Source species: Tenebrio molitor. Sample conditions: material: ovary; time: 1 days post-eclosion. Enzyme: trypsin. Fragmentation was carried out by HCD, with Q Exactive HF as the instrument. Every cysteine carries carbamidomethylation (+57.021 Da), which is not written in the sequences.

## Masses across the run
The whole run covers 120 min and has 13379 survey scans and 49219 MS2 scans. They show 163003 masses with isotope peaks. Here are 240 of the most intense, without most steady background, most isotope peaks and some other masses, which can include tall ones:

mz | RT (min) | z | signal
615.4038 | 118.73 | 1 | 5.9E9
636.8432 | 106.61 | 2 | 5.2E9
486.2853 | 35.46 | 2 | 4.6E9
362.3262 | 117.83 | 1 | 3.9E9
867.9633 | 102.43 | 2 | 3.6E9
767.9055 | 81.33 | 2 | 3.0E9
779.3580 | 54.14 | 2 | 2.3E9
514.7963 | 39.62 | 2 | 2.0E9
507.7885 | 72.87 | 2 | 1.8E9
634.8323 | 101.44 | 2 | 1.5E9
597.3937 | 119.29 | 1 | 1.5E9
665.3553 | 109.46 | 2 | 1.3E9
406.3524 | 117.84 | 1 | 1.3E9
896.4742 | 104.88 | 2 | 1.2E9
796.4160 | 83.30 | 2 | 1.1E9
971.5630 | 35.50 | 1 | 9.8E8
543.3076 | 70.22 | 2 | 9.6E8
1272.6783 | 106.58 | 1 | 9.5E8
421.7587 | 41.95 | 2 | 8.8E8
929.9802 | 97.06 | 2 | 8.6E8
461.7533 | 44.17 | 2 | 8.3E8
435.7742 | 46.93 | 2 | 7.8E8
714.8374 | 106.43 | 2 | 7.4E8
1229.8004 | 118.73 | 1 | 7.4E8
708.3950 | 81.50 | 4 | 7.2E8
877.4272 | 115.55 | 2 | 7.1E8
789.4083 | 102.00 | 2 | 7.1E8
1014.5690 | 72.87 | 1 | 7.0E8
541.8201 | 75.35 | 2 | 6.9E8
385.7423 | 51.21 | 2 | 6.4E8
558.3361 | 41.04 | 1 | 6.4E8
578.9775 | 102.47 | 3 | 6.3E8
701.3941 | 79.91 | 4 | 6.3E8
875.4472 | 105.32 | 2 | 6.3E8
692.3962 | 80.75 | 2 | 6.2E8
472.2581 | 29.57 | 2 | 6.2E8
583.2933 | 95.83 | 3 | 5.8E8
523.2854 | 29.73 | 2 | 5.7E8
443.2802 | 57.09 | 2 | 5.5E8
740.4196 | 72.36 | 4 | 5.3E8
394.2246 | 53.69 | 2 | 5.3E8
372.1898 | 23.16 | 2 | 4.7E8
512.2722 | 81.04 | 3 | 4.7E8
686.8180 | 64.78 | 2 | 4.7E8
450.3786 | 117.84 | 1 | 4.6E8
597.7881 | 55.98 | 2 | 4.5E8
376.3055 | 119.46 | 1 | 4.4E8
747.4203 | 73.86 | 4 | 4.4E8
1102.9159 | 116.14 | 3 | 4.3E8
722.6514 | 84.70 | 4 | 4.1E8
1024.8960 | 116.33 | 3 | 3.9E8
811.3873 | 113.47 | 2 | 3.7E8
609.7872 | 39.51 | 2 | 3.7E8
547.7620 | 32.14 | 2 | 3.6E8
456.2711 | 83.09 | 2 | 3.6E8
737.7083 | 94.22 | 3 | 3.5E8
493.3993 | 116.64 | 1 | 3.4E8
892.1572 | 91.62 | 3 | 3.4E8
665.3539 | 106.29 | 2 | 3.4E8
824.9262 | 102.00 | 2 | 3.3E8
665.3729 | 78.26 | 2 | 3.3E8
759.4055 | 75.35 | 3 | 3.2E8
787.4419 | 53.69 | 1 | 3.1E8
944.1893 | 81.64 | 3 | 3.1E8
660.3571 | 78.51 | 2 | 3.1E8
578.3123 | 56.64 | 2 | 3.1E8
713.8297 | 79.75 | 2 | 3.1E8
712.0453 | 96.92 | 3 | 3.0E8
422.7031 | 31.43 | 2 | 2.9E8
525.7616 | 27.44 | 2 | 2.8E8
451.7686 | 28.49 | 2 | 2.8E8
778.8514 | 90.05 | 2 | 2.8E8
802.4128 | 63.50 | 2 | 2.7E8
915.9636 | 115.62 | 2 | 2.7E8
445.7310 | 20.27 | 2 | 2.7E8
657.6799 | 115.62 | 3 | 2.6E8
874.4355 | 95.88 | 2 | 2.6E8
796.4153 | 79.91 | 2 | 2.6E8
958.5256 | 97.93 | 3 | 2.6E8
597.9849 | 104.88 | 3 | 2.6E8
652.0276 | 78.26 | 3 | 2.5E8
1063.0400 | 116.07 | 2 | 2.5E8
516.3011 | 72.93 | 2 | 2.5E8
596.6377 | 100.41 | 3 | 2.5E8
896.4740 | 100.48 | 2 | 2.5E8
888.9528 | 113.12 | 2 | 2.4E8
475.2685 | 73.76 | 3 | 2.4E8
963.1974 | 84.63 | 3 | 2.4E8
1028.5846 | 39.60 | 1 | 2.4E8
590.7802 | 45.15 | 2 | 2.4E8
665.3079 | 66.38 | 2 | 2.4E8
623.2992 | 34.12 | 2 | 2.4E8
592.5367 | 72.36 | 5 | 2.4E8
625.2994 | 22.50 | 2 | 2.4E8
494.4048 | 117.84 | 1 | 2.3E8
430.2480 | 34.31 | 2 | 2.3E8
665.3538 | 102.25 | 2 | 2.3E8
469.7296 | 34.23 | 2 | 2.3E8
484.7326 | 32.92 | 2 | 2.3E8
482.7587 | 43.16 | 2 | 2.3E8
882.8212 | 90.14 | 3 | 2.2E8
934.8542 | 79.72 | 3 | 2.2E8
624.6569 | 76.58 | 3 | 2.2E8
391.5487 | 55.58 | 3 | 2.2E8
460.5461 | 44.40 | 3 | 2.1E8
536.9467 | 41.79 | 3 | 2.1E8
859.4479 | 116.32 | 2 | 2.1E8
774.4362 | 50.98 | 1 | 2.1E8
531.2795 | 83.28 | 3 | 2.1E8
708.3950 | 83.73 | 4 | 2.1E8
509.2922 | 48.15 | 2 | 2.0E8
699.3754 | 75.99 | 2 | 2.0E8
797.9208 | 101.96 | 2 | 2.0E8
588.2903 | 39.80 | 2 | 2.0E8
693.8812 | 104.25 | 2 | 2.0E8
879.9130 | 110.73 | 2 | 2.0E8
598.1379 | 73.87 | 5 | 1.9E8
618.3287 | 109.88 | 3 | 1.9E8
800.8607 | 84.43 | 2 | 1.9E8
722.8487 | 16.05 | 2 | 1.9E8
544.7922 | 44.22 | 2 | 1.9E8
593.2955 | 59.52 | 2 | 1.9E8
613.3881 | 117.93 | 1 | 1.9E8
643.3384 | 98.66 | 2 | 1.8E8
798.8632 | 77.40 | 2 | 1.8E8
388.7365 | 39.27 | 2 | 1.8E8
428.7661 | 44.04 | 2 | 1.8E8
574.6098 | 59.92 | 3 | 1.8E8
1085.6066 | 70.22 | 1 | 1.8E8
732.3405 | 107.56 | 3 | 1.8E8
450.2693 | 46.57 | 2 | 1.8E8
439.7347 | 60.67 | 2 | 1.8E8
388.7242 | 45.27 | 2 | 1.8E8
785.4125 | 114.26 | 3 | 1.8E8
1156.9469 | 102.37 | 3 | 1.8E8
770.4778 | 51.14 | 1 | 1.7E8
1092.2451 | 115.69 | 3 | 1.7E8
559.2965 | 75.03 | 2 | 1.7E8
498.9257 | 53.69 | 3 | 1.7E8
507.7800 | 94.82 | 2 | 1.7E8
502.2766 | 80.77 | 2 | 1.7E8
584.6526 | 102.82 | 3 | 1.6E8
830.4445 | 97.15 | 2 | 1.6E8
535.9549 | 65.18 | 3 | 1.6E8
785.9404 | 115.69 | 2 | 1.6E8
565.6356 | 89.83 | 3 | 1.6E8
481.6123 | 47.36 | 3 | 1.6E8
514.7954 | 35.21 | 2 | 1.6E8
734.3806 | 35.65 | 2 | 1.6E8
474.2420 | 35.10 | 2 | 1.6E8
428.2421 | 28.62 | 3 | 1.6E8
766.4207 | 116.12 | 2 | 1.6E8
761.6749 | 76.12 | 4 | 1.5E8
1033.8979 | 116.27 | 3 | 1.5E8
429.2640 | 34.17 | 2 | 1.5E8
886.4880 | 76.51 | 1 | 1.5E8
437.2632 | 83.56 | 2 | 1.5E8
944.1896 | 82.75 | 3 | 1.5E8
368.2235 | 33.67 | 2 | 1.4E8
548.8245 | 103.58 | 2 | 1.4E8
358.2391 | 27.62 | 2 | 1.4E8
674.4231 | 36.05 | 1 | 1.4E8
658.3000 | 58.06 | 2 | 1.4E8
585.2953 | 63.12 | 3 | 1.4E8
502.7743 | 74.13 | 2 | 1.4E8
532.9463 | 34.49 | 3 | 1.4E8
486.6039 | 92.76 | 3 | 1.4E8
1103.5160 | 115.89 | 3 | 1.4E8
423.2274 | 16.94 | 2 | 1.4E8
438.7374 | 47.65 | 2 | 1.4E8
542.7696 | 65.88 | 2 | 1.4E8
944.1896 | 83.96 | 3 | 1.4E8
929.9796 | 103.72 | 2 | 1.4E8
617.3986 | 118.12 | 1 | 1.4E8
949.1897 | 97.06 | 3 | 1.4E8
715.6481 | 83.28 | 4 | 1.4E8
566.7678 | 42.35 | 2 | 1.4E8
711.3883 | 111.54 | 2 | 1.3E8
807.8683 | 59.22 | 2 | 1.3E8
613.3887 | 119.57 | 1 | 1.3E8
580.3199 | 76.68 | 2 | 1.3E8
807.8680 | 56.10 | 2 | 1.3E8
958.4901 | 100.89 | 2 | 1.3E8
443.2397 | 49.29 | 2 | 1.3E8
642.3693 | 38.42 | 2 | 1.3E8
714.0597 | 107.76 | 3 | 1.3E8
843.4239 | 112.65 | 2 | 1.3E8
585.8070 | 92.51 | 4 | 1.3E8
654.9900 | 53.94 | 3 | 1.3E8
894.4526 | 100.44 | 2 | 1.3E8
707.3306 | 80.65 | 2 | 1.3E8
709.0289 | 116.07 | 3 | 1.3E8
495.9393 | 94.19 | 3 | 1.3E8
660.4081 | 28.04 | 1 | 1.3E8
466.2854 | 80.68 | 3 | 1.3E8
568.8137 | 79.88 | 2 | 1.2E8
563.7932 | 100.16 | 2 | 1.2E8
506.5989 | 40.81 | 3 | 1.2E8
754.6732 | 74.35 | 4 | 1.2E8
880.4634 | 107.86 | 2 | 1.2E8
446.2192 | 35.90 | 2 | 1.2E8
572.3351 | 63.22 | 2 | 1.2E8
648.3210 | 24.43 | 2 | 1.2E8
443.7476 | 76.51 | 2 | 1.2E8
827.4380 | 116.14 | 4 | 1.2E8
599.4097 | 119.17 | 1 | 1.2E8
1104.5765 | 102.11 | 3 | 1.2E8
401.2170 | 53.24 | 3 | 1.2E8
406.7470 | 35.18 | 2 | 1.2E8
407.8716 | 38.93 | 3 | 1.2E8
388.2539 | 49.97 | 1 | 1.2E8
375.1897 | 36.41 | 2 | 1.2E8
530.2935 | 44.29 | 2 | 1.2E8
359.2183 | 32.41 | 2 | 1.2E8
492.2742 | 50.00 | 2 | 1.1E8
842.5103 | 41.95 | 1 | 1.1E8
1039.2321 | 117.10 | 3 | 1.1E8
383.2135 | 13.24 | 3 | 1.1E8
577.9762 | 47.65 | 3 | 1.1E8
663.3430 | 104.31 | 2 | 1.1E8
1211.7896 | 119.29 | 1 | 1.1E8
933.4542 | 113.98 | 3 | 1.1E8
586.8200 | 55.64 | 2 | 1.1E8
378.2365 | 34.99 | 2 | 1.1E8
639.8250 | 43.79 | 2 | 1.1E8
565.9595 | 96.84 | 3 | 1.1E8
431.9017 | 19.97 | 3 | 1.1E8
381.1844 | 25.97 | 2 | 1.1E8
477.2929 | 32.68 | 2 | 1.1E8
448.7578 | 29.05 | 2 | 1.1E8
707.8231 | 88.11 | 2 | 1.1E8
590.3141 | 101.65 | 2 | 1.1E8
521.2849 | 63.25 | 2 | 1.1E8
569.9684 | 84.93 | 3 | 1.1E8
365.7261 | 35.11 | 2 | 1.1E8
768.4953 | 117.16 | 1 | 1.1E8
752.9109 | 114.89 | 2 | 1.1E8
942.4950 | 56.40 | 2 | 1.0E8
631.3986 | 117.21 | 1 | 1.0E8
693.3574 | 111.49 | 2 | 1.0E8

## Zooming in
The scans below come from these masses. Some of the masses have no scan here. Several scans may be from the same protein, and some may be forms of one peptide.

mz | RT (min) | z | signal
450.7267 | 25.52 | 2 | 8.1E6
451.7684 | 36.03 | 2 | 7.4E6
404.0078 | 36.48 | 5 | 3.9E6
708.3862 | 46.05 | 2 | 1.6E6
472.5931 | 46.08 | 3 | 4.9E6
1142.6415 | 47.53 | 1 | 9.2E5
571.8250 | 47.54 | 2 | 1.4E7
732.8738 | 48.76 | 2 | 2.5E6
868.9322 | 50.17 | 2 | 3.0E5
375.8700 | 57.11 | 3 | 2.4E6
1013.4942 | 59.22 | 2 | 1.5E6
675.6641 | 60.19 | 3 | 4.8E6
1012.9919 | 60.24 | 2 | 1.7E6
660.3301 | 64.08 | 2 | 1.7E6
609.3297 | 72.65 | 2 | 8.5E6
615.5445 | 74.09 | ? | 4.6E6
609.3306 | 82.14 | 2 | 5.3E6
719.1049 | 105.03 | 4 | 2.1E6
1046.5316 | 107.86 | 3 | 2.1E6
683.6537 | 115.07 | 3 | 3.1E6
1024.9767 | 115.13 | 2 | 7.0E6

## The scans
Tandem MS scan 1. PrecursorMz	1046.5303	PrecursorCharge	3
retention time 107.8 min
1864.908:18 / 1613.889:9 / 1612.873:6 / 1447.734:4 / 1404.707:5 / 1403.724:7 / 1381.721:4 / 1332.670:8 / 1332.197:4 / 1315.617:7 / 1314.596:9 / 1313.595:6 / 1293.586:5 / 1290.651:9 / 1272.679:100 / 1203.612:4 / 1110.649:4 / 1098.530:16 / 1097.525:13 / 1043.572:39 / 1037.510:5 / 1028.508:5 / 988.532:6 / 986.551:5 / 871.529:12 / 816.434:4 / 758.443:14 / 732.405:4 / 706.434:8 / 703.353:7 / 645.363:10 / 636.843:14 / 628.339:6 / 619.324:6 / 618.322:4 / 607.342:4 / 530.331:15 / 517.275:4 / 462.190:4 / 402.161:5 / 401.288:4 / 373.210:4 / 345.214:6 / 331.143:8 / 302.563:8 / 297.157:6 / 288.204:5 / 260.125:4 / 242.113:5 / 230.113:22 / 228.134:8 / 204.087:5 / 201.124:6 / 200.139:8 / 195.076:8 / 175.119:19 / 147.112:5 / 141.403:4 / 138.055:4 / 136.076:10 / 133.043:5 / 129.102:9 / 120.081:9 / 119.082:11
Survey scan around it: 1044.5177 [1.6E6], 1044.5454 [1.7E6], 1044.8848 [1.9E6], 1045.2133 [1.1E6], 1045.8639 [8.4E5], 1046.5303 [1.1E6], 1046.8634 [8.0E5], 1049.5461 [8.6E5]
Peptide matches: none found

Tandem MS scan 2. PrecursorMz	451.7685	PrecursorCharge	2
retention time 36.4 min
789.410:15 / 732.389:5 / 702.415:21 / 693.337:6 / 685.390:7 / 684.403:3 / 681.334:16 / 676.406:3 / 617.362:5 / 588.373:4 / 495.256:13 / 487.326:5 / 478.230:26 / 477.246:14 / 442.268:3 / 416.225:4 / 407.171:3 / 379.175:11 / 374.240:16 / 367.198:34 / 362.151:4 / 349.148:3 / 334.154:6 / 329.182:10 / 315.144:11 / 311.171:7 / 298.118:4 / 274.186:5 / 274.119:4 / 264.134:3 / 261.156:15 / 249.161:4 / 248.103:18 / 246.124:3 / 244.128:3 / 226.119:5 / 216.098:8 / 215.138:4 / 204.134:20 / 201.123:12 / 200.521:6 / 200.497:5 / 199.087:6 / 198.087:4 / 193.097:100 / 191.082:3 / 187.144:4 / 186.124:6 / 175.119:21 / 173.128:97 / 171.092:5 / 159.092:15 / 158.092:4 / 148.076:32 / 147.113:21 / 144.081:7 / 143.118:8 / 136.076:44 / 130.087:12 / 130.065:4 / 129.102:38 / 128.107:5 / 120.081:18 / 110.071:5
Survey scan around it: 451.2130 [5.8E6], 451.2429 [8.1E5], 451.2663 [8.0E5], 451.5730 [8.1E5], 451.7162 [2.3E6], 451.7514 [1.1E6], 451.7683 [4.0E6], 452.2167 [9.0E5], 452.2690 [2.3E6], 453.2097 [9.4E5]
Peptide matches:
1. SINTILNK | secure
Identified fragments: 173.128: a2 | 129.102: y1-H2O | 147.113: y1 | 702.415: y6 | 374.240: y3 | 261.156: y2 | 130.087: y1-NH3 | 201.123: b2 | 329.182: internal INT | 685.390: y6-NH3 | 311.171: internal INT-H2O | 487.326: y4 | 588.373: y5 | 244.128: y2-NH3 | 442.268: internal INTI | 684.403: y6-H2O

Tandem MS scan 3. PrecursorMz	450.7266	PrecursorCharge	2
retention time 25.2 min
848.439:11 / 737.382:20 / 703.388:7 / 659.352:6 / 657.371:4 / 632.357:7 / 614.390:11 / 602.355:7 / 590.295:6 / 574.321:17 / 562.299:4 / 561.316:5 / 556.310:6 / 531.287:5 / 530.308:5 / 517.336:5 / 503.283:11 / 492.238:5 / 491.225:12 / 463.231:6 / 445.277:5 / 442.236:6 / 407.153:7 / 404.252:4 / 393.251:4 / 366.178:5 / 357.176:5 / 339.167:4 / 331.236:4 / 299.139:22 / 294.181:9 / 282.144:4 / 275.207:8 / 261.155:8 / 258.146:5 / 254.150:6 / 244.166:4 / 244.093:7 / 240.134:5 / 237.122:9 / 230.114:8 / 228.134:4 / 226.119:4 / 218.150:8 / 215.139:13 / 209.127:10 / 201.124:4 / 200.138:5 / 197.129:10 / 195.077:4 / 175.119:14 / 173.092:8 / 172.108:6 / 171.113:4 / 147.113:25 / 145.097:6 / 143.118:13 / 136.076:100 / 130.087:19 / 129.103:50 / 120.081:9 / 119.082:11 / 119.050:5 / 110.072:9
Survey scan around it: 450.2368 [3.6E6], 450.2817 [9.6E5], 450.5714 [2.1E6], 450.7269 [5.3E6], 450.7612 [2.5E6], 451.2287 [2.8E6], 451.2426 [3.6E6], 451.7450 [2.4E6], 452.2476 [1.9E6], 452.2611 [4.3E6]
Peptide matches:
1. YYENLAK | secure
Identified fragments: 136.076: immonium Y | 129.103: y1-H2O | 147.113: y1 | 299.139: a2 | 737.382: y6 | 130.087: y1-NH3 | 574.321: y5 | 218.150: y2 | 407.153: internal YEN | 556.310: y5-H2O | 200.138: y2-H2O | 357.176: internal ENL | 445.277: y4 | 331.236: y3 | 339.167: internal ENL-H2O | 201.124: y2-NH3

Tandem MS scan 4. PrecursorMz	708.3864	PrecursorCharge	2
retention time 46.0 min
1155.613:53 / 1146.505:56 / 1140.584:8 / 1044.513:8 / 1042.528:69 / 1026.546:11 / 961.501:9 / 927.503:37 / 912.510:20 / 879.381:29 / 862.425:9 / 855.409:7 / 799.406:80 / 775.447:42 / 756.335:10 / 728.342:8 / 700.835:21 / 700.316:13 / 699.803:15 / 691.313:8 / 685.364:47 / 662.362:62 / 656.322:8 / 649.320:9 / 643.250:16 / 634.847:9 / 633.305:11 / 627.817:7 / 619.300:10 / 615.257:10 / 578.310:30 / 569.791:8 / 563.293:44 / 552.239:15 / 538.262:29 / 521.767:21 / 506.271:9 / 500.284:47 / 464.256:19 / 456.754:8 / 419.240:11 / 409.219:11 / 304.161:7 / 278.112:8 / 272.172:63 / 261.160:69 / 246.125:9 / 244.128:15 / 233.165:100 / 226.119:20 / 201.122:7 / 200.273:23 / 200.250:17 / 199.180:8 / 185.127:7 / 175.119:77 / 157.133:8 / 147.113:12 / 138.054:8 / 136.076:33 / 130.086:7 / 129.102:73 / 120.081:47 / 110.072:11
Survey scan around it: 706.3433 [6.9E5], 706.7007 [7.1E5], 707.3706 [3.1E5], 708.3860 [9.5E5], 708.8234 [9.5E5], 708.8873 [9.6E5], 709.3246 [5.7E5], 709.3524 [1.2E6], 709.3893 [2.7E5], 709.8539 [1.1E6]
Peptide matches:
1. FIIDKNGQPVER | secure
Identified fragments: 233.165: a2 | 799.406: y7 | 175.119: y1 | 1042.528: y9 | 261.160: b2 | 1155.613: y10 | 500.284: y4 | 685.364: y6 | 120.081: immonium F | 927.503: y8 | 578.310: y10++ | 521.767: y9++ | 226.119: internal QP | 464.256: y8++ | 244.128: internal DK | 634.847: y11++ | 569.791: y10-NH3++ | 304.161: y2
Apparently also in the isolation window: YNNNHIVGSPFR [z=2] - 278.112: b2 | 419.240: y3 | 506.271: y4 | 563.293: y5 | 662.362: y6 | 775.447: y7 | 855.409: b7 | 912.510: y8 | 1026.546: y9

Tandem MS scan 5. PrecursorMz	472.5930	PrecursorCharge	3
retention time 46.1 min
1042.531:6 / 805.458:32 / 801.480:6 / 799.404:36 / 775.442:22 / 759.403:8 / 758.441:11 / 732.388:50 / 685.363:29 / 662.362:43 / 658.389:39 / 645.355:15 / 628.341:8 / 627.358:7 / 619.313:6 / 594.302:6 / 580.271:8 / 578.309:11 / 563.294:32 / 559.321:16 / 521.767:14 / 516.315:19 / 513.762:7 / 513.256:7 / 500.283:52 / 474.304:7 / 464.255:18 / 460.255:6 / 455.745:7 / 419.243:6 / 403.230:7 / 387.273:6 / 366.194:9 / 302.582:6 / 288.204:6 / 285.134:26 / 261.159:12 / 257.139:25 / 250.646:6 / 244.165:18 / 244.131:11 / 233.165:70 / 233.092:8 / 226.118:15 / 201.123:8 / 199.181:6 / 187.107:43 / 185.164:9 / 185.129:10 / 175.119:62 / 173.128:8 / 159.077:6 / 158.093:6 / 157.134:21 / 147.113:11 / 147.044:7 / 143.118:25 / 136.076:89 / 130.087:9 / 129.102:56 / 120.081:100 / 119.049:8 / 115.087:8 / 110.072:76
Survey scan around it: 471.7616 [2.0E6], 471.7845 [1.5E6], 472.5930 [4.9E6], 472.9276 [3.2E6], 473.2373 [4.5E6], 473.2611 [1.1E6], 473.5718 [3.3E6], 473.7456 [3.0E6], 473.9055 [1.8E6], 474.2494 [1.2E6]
Same neutral mass as scan 4, at another charge and at about the same time. Recurring here: scan 4's y1, y4, y6, y7, y8++, y9, y9++ and y10++.
Peptide matches:
1. FIIDKNGQPVER | secure
Identified fragments: 120.081: immonium F | 233.165: a2 | 175.119: y1 | 500.283: y4 | 799.404: y7 | 685.363: y6 | 464.255: y8++ | 521.767: y9++ | 261.159: b2 | 578.309: y10++ | 628.341: y5 | 403.230: y3 | 455.745: y8-NH3++ | 513.762: y9-NH3++ isotope | 513.256: y9-NH3++ | 1042.531: y9 | 158.093: y1-NH3 | 250.646: y4++
Apparently also in the isolation window: YNNNHIVGSPFR [z=3] - 419.243: y3 | 563.294: y5 | 662.362: y6 | 775.442: y7

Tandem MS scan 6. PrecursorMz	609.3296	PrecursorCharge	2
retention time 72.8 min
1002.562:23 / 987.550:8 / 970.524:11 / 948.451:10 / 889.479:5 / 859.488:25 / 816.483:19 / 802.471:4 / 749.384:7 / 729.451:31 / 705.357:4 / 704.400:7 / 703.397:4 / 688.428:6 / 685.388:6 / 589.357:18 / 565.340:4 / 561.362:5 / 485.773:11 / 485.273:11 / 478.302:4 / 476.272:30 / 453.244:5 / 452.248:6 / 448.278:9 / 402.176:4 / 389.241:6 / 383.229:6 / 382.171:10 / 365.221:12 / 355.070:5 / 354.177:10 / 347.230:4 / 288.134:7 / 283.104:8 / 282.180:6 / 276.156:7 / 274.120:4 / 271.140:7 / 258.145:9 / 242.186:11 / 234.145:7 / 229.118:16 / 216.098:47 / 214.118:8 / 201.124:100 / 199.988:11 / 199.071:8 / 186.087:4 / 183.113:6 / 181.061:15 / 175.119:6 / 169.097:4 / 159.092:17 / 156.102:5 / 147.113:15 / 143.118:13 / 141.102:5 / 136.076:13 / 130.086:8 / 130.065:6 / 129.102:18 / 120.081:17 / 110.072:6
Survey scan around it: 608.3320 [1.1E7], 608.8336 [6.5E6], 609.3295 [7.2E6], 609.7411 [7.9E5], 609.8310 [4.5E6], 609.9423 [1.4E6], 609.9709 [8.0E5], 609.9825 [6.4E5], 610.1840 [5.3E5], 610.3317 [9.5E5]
Peptide matches:
1. DIQGNVISLEK at M+2 | favoured
2. DIQ(deam)GNVISLEK at M+1 | outside chance
Identified fragments for the first candidate: 201.124: a2 | 476.272: y4 | 859.488: y8 | 589.357: y5 | 129.102: y1-H2O | 229.118: b2 | 147.113: y1 | 970.524: y9-NH3 | 485.273: y9-H2O++ | 485.773: y9-H2O++ isotope | 258.145: y2-H2O | 130.086: y1-NH3 | 987.550: y9 | 271.140: internal GNV | 276.156: y2 | 389.241: y3 | 688.428: y6 | 802.471: y7

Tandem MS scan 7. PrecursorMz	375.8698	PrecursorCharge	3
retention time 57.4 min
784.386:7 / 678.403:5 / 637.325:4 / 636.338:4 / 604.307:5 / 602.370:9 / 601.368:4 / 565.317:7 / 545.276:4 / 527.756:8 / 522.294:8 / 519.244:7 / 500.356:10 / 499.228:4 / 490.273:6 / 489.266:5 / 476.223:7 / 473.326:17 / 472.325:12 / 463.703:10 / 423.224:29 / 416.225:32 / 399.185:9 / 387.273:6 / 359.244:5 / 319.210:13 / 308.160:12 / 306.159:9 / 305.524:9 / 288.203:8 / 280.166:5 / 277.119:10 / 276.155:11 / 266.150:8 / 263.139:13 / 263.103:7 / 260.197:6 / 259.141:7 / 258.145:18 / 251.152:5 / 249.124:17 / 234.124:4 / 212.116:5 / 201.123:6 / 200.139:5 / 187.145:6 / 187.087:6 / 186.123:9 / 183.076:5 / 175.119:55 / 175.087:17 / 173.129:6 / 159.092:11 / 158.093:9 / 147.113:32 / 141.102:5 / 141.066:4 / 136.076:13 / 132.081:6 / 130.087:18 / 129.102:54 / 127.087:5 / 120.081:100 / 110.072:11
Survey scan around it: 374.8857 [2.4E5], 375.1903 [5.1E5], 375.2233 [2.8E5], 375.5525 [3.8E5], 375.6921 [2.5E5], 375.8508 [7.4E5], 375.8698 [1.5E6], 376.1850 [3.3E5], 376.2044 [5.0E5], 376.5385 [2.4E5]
Peptide matches:
1. NVKFDVFEK | secure
Identified fragments: 120.081: immonium F | 129.102: y1-H2O | 147.113: y1 | 423.224: y3 | 130.087: y1-NH3 | 258.145: y2-H2O | 276.155: y2 | 186.123: a2 | 522.294: y4 | 784.386: y6 | 604.307: b5 | 212.116: y3++ | 637.325: y5

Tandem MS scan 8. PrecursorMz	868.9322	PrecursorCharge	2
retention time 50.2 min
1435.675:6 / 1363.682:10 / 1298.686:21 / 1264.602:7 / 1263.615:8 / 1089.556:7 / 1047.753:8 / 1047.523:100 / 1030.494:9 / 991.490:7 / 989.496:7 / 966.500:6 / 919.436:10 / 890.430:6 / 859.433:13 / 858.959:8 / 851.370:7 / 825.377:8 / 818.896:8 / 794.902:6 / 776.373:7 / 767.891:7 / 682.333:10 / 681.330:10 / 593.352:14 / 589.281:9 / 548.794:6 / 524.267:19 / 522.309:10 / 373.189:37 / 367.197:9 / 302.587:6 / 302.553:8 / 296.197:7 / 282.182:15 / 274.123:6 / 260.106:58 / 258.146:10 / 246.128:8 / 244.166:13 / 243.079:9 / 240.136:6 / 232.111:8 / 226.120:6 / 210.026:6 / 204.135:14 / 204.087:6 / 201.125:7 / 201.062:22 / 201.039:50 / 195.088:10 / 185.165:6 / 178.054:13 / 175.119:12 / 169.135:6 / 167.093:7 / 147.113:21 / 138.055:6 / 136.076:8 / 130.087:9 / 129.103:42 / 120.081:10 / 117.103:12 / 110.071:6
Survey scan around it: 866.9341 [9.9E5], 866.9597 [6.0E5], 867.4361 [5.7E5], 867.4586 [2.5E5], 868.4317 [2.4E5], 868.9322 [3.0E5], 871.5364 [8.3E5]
Peptide matches: none found

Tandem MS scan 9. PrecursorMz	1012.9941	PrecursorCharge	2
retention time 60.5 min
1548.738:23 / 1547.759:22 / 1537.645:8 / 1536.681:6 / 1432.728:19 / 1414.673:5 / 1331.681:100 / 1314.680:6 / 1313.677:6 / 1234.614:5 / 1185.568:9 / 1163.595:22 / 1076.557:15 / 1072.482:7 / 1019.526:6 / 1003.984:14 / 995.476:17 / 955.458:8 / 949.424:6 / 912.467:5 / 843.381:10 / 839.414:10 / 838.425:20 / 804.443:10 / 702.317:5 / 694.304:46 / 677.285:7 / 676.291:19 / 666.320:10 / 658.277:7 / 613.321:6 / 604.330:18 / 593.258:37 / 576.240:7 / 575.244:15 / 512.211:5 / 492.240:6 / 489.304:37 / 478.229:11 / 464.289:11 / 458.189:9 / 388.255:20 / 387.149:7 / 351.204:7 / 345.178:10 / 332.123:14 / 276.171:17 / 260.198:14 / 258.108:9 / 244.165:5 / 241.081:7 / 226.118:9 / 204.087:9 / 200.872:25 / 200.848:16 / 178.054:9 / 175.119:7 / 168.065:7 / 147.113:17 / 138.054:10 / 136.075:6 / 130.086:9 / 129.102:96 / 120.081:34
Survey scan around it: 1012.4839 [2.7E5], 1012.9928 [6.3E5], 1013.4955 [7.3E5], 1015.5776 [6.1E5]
Peptide matches:
1. DSFKDTPASGSQSIDTGAIK | secure
Identified fragments: 1331.681: y14 | 129.102: y1-H2O | 694.304: b6 | 489.304: y5 | 593.258: b5 | 120.081: immonium F | 1163.595: y12 | 1547.759: y16 | 388.255: y4 | 838.425: y17++ | 676.291: b6-H2O | 1432.728: y15 | 604.330: y6 | 276.171: internal FK | 147.113: y1 | 575.244: b5-H2O | 1076.557: y11 | 260.198: y2 | 1003.984: precursor-H2O++ | 332.123: b3-H2O | 478.229: b4 | 804.443: y8 | 345.178: internal KDT | 130.086: y1-NH3 | 677.285: b6-NH3 | 1536.681: b15 | 1019.526: y10 | 949.424: b9 | 1314.680: y14-H2O isotope | 1313.677: y14-H2O | 1234.614: y13

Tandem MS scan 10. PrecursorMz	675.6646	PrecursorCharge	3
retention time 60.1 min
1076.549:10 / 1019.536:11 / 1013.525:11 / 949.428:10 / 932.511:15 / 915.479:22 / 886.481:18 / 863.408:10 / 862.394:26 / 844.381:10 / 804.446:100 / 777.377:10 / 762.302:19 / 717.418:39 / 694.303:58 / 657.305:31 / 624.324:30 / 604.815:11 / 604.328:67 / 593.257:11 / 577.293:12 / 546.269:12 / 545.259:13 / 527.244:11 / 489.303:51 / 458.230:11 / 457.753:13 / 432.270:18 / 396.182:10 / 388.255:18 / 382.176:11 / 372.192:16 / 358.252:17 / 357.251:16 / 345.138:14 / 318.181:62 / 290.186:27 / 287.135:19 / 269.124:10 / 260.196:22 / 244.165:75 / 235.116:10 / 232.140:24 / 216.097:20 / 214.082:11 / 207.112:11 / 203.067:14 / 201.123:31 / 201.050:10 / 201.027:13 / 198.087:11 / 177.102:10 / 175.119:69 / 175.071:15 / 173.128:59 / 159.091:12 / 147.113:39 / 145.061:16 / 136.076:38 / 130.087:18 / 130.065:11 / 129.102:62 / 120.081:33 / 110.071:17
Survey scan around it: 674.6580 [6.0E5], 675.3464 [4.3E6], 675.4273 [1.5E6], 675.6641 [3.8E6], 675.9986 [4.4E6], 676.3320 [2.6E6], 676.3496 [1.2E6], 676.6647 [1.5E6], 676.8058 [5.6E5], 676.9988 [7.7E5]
Same neutral mass as scan 9, in a different charge state and at about the same time. Recurring here: that scan's y1, y2, y4, y5, y6, y8, y10 and y11.
Peptide matches:
1. DSFKDTPASGSQSIDTGAIK | secure
Identified fragments: 804.446: y8 | 604.328: y6 | 129.102: y1-H2O | 173.128: internal SI-CO | 694.303: b6 | 489.303: y5 | 147.113: y1 | 717.418: y7 | 120.081: immonium F | 201.123: internal SI | 862.394: b8 | 915.479: y9-NH3 | 260.196: y2 | 216.097: internal SQ | 388.255: y4 | 130.087: y1-NH3 | 145.061: internal SG | 932.511: y9 | 175.071: a2 | 203.067: b2 | 345.138: internal DTGA | 457.753: y9-H2O++ | 198.087: internal SQ-H2O | 1019.536: y10 | 593.257: b5 | 844.381: b8-H2O | 396.182: b7++ | 949.428: b9 | 1076.549: y11

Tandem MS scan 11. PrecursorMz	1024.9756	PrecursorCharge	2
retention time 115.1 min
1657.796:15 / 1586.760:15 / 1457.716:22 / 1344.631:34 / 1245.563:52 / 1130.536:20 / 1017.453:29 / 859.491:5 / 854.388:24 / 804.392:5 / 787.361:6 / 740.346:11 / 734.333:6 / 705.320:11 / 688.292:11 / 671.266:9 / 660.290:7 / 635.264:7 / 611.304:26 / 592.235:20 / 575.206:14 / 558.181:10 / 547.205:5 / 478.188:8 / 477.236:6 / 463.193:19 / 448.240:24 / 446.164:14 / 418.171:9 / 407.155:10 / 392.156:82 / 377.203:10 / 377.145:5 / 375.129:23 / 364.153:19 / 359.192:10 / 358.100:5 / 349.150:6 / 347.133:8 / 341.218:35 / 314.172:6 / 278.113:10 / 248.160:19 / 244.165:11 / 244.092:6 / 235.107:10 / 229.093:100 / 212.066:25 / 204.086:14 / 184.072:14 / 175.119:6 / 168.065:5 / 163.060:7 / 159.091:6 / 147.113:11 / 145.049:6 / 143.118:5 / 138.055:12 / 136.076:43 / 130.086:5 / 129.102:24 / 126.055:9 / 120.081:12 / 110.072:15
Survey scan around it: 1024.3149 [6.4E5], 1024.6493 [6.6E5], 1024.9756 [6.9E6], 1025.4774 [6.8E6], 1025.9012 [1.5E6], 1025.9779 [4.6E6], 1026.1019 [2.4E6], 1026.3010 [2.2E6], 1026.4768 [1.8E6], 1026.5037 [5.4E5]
Peptide matches:
1. NNYAELVDLYNEYAETK | secure
Identified fragments: 229.093: b2 | 392.156: b3 | 1245.563: y10 | 136.076: immonium Y | 1344.631: y11 | 1017.453: y8 | 611.304: y5 | 212.066: b2-NH3 | 448.240: y4 | 129.102: y1-H2O | 854.388: y7 | 375.129: b3-NH3 | 1457.716: y12 | 1130.536: y9 | 592.235: b5 | 364.153: internal YAE | 248.160: y2 | 463.193: b4 | 1586.760: y13 | 1657.796: y14 | 575.206: b5-NH3 | 446.164: b4-NH3 | 147.113: y1 | 705.320: b6 | 740.346: y6 | 688.292: b6-NH3 | 359.192: y3-H2O | 407.155: internal YNE | 235.107: internal YA | 278.113: internal NY | 377.203: y3 | 787.361: b7-NH3 | 349.150: internal NYA | 244.092: internal NE | 477.236: internal YAEL | 314.172: internal AEL | 130.086: y1-NH3 | 804.392: b7

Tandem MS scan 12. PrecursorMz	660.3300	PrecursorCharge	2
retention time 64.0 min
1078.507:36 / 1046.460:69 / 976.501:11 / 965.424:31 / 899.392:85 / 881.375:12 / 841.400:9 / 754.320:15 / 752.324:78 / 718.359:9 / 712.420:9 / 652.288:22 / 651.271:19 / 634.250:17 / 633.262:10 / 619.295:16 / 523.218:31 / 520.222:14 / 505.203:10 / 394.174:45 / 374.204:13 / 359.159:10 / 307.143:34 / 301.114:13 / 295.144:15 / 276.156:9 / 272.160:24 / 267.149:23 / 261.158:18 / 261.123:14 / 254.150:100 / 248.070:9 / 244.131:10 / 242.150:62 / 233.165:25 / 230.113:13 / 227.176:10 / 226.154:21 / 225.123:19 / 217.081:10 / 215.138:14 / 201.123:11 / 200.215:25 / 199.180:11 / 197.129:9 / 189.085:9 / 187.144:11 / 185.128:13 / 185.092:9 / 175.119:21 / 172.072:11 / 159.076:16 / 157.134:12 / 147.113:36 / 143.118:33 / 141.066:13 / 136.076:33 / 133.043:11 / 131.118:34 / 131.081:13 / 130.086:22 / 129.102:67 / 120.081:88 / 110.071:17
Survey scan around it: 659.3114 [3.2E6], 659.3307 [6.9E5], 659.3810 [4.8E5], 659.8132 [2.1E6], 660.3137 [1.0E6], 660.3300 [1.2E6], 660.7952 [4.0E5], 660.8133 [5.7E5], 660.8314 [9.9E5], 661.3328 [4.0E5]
Peptide matches:
1. LQISCVVEDEK | secure
Identified fragments: 129.102: y1-H2O | 242.150: b2 | 1078.507: y9 | 147.113: y1 | 965.424: y8 | 130.086: y1-NH3 | 225.123: b2-NH3 | 619.295: y5 | 520.222: y4 | 133.043: immonium C(cam) | 276.156: y2 | 718.359: y6

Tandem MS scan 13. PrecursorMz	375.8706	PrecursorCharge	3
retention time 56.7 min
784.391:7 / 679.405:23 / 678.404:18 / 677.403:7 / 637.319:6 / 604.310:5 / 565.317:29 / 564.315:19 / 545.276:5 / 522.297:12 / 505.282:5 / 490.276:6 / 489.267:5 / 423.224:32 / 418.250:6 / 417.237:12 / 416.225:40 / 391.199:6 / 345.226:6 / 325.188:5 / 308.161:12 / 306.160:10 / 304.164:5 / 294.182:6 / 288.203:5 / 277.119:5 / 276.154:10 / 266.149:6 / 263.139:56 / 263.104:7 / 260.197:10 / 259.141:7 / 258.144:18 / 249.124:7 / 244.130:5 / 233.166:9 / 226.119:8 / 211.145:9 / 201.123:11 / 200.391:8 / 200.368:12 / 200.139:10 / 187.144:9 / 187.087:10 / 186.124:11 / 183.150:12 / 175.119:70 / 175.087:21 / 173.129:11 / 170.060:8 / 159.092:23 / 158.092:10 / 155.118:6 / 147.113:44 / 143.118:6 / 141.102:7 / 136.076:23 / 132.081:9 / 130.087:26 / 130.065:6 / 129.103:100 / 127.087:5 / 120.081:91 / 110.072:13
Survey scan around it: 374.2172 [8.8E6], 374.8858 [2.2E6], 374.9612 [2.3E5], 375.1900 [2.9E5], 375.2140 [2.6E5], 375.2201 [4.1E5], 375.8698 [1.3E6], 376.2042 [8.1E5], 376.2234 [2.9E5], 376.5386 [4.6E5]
Same precursor as scan 7. Shared peaks include scan 7's b5, y1, y2, y3, y4, y5 and y6.
Peptide matches:
1. NVKFDVFEK | secure
Identified fragments: 129.103: y1-H2O | 120.081: immonium F | 147.113: y1 | 423.224: y3 | 130.087: y1-NH3 | 258.144: y2-H2O | 522.297: y4 | 186.124: a2 | 276.154: y2 | 784.391: y6 | 391.199: internal KFD | 637.319: y5 | 604.310: b5 | 325.188: b3-NH3

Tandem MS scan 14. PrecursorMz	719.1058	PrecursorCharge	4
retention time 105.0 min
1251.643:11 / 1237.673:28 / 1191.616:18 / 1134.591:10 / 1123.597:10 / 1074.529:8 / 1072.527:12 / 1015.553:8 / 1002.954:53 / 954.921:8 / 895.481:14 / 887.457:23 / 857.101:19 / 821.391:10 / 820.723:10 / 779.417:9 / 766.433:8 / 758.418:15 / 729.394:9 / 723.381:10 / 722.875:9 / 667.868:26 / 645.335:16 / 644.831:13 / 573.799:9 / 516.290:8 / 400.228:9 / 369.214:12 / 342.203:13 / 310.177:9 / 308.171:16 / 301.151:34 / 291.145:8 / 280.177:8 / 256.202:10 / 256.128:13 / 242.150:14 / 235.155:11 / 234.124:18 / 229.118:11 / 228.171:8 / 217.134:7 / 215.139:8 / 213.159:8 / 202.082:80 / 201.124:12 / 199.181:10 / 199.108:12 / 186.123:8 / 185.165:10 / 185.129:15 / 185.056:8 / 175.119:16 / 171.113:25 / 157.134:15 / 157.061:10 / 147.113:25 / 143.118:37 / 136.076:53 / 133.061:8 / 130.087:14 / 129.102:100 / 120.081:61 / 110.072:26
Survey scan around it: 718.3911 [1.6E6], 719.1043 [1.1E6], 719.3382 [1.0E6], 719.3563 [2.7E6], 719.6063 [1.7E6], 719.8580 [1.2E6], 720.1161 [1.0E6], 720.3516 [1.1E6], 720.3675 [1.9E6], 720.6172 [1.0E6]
Peptide matches:
1. SNVILDVKPWDDETDMKELENQVR | probable
Identified fragments: 202.082: b2 | 1002.954: y16++ | 301.151: b3 | 887.457: y7 | 175.119: y1 | 645.335: y5 | 758.418: y6 | 342.203: internal ILD | 820.723: y20+++ | 573.799: y9++ | 185.056: b2-NH3 | 1015.553: y8 | 516.290: y4

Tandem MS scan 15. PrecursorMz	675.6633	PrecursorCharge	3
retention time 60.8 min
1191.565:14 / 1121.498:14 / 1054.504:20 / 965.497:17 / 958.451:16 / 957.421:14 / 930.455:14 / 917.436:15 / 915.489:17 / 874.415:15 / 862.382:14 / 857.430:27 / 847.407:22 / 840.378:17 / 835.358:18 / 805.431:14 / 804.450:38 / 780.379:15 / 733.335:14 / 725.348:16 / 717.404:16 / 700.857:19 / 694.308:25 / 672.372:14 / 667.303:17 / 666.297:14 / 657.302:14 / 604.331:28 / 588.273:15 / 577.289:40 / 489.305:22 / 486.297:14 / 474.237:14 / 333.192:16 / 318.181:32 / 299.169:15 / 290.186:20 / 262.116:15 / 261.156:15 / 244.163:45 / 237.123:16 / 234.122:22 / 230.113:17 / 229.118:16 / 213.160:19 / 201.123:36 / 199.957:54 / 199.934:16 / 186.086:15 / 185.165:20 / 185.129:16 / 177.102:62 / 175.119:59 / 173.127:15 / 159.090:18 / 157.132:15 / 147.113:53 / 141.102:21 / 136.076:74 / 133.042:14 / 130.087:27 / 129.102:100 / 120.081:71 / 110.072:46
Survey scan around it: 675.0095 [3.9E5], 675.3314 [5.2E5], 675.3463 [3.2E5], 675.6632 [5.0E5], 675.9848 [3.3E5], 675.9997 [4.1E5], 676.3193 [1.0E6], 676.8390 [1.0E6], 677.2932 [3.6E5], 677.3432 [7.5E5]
Same precursor as scan 10. The peaks in common include scan 10's b6, b8, y1, y5, y6, y7 and y8.
Peptide matches:
1. DSFKDTPASGSQSIDTGAIK | probable
Identified fragments: 129.102: y1-H2O | 120.081: immonium F | 147.113: y1 | 804.450: y8 | 604.331: y6 | 130.087: y1-NH3 | 694.308: b6 | 489.305: y5 | 915.489: y9-NH3 | 717.404: y7 | 862.382: b8

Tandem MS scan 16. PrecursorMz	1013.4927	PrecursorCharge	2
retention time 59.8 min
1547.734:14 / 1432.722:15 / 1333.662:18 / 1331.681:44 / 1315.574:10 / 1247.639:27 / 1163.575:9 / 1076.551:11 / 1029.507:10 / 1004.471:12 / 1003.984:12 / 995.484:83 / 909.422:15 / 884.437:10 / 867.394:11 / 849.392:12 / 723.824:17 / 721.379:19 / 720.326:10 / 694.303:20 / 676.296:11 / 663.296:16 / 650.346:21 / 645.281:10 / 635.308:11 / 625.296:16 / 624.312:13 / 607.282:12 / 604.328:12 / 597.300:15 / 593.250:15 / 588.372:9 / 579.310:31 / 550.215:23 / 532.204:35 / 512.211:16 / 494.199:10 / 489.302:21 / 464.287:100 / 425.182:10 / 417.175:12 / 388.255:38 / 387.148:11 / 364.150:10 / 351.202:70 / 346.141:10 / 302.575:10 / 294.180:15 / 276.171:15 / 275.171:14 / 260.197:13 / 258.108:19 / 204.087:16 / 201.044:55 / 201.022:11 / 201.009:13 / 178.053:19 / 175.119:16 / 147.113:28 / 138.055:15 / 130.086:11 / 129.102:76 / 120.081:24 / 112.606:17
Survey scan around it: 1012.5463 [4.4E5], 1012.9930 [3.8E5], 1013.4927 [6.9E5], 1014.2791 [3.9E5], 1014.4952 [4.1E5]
Peptide matches:
1. DSFKDTPASGSQSIDTGAIK at M+1 | secure
Identified fragments: 129.102: y1-H2O | 1331.681: y14 | 388.255: y4 | 147.113: y1 | 120.081: immonium F | 489.302: y5 | 694.303: b6 | 1432.722: y15 | 593.250: b5 | 1547.734: y16 | 260.197: y2 | 1003.984: precursor-H2O++ | 1004.471: precursor-NH3++ | 604.328: y6 | 130.086: y1-NH3 | 676.296: b6-H2O | 1076.551: y11 | 1163.575: y12

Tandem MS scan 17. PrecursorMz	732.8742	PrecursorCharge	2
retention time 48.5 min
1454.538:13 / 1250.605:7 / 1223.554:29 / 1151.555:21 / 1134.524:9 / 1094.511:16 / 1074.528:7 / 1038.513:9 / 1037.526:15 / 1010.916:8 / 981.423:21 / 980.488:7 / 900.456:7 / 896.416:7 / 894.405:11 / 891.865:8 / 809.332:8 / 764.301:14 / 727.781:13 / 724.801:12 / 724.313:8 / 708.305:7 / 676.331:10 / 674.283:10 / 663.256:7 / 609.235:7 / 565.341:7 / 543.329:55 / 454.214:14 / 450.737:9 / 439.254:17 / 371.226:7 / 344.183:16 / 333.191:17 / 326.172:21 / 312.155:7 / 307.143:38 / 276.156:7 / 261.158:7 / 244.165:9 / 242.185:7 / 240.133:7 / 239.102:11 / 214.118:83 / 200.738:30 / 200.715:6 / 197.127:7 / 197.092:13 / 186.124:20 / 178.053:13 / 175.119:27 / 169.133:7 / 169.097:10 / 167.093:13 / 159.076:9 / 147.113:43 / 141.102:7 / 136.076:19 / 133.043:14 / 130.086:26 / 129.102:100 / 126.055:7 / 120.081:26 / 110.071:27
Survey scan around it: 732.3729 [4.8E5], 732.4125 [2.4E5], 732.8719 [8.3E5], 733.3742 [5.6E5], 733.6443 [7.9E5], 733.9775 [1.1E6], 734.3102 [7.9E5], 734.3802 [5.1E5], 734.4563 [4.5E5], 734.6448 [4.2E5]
Peptide matches:
1. VNVNGNDAHPLWK at M+1 | secure
Identified fragments: 129.102: y1-H2O | 214.118: b2 | 543.329: y4 | 147.113: y1 | 110.071: immonium H | 130.086: y1-NH3 | 1151.555: y10 | 186.124: a2 | 333.191: y2 | 1037.526: y9 | 197.092: b2-NH3 | 1134.524: y10-NH3 | 980.488: y8

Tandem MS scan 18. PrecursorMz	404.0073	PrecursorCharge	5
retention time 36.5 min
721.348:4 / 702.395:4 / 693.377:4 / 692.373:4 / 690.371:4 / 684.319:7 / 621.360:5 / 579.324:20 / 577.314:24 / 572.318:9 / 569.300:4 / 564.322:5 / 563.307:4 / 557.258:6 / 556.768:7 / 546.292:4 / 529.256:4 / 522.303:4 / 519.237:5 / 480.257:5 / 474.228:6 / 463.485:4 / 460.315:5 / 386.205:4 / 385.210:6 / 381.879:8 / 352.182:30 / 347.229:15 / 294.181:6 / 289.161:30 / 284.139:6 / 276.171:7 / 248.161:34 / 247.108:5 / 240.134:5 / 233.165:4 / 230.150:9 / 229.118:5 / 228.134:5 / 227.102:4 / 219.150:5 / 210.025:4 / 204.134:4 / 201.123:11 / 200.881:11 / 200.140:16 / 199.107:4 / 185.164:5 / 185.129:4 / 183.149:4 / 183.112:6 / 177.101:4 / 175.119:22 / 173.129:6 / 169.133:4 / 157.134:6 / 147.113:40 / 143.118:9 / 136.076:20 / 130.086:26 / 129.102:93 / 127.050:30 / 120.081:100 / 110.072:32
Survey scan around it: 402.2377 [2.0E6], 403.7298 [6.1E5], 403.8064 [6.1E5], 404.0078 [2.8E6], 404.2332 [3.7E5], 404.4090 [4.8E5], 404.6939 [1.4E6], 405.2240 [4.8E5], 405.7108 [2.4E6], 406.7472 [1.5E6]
Peptide matches: unassigned

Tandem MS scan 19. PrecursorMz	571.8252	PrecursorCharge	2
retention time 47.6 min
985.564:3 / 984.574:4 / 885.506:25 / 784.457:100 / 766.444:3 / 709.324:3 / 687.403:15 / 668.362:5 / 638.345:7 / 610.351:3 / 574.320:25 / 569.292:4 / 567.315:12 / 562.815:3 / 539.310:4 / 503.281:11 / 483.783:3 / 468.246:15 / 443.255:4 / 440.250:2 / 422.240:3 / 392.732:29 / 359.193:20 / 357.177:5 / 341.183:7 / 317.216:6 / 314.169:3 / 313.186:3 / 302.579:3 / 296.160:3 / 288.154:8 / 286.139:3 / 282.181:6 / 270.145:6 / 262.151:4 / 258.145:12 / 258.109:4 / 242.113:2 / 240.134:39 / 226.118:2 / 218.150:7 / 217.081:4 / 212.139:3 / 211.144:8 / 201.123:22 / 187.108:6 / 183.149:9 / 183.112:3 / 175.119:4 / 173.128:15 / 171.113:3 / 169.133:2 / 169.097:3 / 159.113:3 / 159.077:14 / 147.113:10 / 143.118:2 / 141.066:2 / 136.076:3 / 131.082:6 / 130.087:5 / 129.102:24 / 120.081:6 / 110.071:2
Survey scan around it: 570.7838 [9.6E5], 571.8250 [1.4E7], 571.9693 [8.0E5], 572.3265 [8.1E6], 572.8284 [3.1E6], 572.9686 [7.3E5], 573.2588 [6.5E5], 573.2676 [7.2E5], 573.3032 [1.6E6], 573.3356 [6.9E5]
Peptide matches:
1. ASVTPLAGEVAK | secure
Identified fragments: 784.457: y8 | 240.134: b3-H2O | 392.732: y8++ | 885.506: y9 | 574.320: y6 | 129.102: y1-H2O | 201.123: y2-NH3 | 359.193: b4 | 468.246: internal PLAGE | 687.403: y7 | 159.077: b2 | 258.145: b3 | 567.315: internal PLAGEV | 503.281: y5 | 147.113: y1 | 183.149: internal PL-CO | 288.154: internal SVT | 211.144: internal PL | 341.183: b4-H2O | 218.150: y2 | 131.082: a2 | 270.145: internal SVT-H2O | 187.108: internal SV | 282.181: internal PLA | 317.216: y3 | 130.087: y1-NH3 | 357.177: internal AGEV | 443.255: y9++ | 984.574: y10 | 258.109: internal AGE | 286.139: internal GEV | 159.113: internal SV-CO | 766.444: y8-H2O | 483.783: y10-H2O++ | 562.815: precursor-H2O++ | 171.113: internal VA | 169.097: internal SV-H2O | 141.066: b2-H2O | 143.118: internal VA-CO

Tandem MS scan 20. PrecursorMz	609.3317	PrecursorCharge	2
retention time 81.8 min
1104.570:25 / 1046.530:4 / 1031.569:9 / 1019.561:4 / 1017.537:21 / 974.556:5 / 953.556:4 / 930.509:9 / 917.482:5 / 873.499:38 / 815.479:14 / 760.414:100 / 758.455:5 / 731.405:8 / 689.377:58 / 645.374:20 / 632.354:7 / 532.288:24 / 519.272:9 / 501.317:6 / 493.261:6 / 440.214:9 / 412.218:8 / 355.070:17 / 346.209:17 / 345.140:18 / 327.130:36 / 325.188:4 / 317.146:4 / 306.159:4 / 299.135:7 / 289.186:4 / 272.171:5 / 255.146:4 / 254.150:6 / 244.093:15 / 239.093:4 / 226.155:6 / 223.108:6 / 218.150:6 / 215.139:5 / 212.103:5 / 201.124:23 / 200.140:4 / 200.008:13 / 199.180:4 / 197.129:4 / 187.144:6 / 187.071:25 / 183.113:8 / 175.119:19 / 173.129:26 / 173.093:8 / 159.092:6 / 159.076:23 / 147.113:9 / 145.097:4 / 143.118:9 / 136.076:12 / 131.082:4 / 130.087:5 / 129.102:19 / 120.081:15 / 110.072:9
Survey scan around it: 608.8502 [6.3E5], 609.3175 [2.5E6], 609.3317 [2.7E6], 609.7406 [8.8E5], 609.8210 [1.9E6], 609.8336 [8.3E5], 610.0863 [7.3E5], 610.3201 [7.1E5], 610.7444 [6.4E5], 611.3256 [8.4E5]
Peptide matches:
1. ISSDGLLWGAAK | secure
Identified fragments: 173.129: a2 | 1104.570: y11 | 532.288: y5 | 201.124: b2 | 1017.537: y10 | 645.374: y6 | 129.102: y1-H2O | 346.209: y4 | 815.479: y8 | 930.509: y9 | 147.113: y1 | 183.113: b2-H2O | 218.150: y2 | 159.092: immonium W | 758.455: y7 | 130.087: y1-NH3 | 289.186: y3 | 200.140: y2-H2O

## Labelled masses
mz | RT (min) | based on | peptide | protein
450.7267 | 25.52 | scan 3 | YYENLAK | Uncharacterized protein (A0A8J6LGF0)
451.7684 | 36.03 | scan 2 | SINTILNK | Uncharacterized protein (A0A8J6LGF0)
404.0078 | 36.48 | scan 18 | unassigned | -
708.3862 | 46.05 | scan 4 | FIIDKNGQPVER | Glutathione peroxidase (A0A8J6HZC7)
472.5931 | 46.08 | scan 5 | FIIDKNGQPVER | Glutathione peroxidase (A0A8J6HZC7)
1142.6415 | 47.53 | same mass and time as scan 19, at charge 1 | ASVTPLAGEVAK | Uncharacterized protein (A0A8J6LGF0)
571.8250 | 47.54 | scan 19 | ASVTPLAGEVAK | Uncharacterized protein (A0A8J6LGF0)
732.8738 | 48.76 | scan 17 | VNVNGNDAHPLWK at M+1 | Glutathione peroxidase (A0A8J6HZC7)
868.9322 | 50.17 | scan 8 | unassigned | -
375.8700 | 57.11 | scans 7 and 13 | NVKFDVFEK | Glutathione peroxidase (A0A8J6HZC7)
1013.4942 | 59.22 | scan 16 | DSFKDTPASGSQSIDTGAIK at M+1 | Uncharacterized protein (A0A8J6LGF0)
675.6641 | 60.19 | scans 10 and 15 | DSFKDTPASGSQSIDTGAIK | Uncharacterized protein (A0A8J6LGF0)
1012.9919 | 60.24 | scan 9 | DSFKDTPASGSQSIDTGAIK | Uncharacterized protein (A0A8J6LGF0)
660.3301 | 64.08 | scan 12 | LQISCVVEDEK | Uncharacterized protein (A0A8J6LGF0)
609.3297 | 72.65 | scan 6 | DIQGNVISLEK at M+2 (uncertain) | Glutathione peroxidase (A0A8J6HZC7)
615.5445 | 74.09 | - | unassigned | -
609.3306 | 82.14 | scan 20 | ISSDGLLWGAAK | Uncharacterized protein (A0A8J6LGF0)
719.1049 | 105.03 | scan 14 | SNVILDVKPWDDETDMKELENQVR | Uncharacterized protein (A0A8J6LGF0)
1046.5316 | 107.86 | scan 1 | unassigned | -
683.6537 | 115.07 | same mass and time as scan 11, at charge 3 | NNYAELVDLYNEYAETK | Glutathione peroxidase (A0A8J6HZC7)
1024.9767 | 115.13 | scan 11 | NNYAELVDLYNEYAETK | Glutathione peroxidase (A0A8J6HZC7)

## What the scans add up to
- Scans 2, 3, 9, 10, 12, 14, 15, 16, 19 and 20: 7 peptides of Uncharacterized protein (GEV33_001955, A0A8J6LGF0). These scans cover residues 795-813, 823-842, 854-861, 938-961, 963-974 and 985-995 of its 1256 residues.
- Scans 4, 5, 6, 7, 11, 13 and 17: 5 peptides of Glutathione peroxidase (GEV33_000375, A0A8J6HZC7). These scans cover residues 82-92, 112-128, 159-180 and 201-212 of its 230 residues.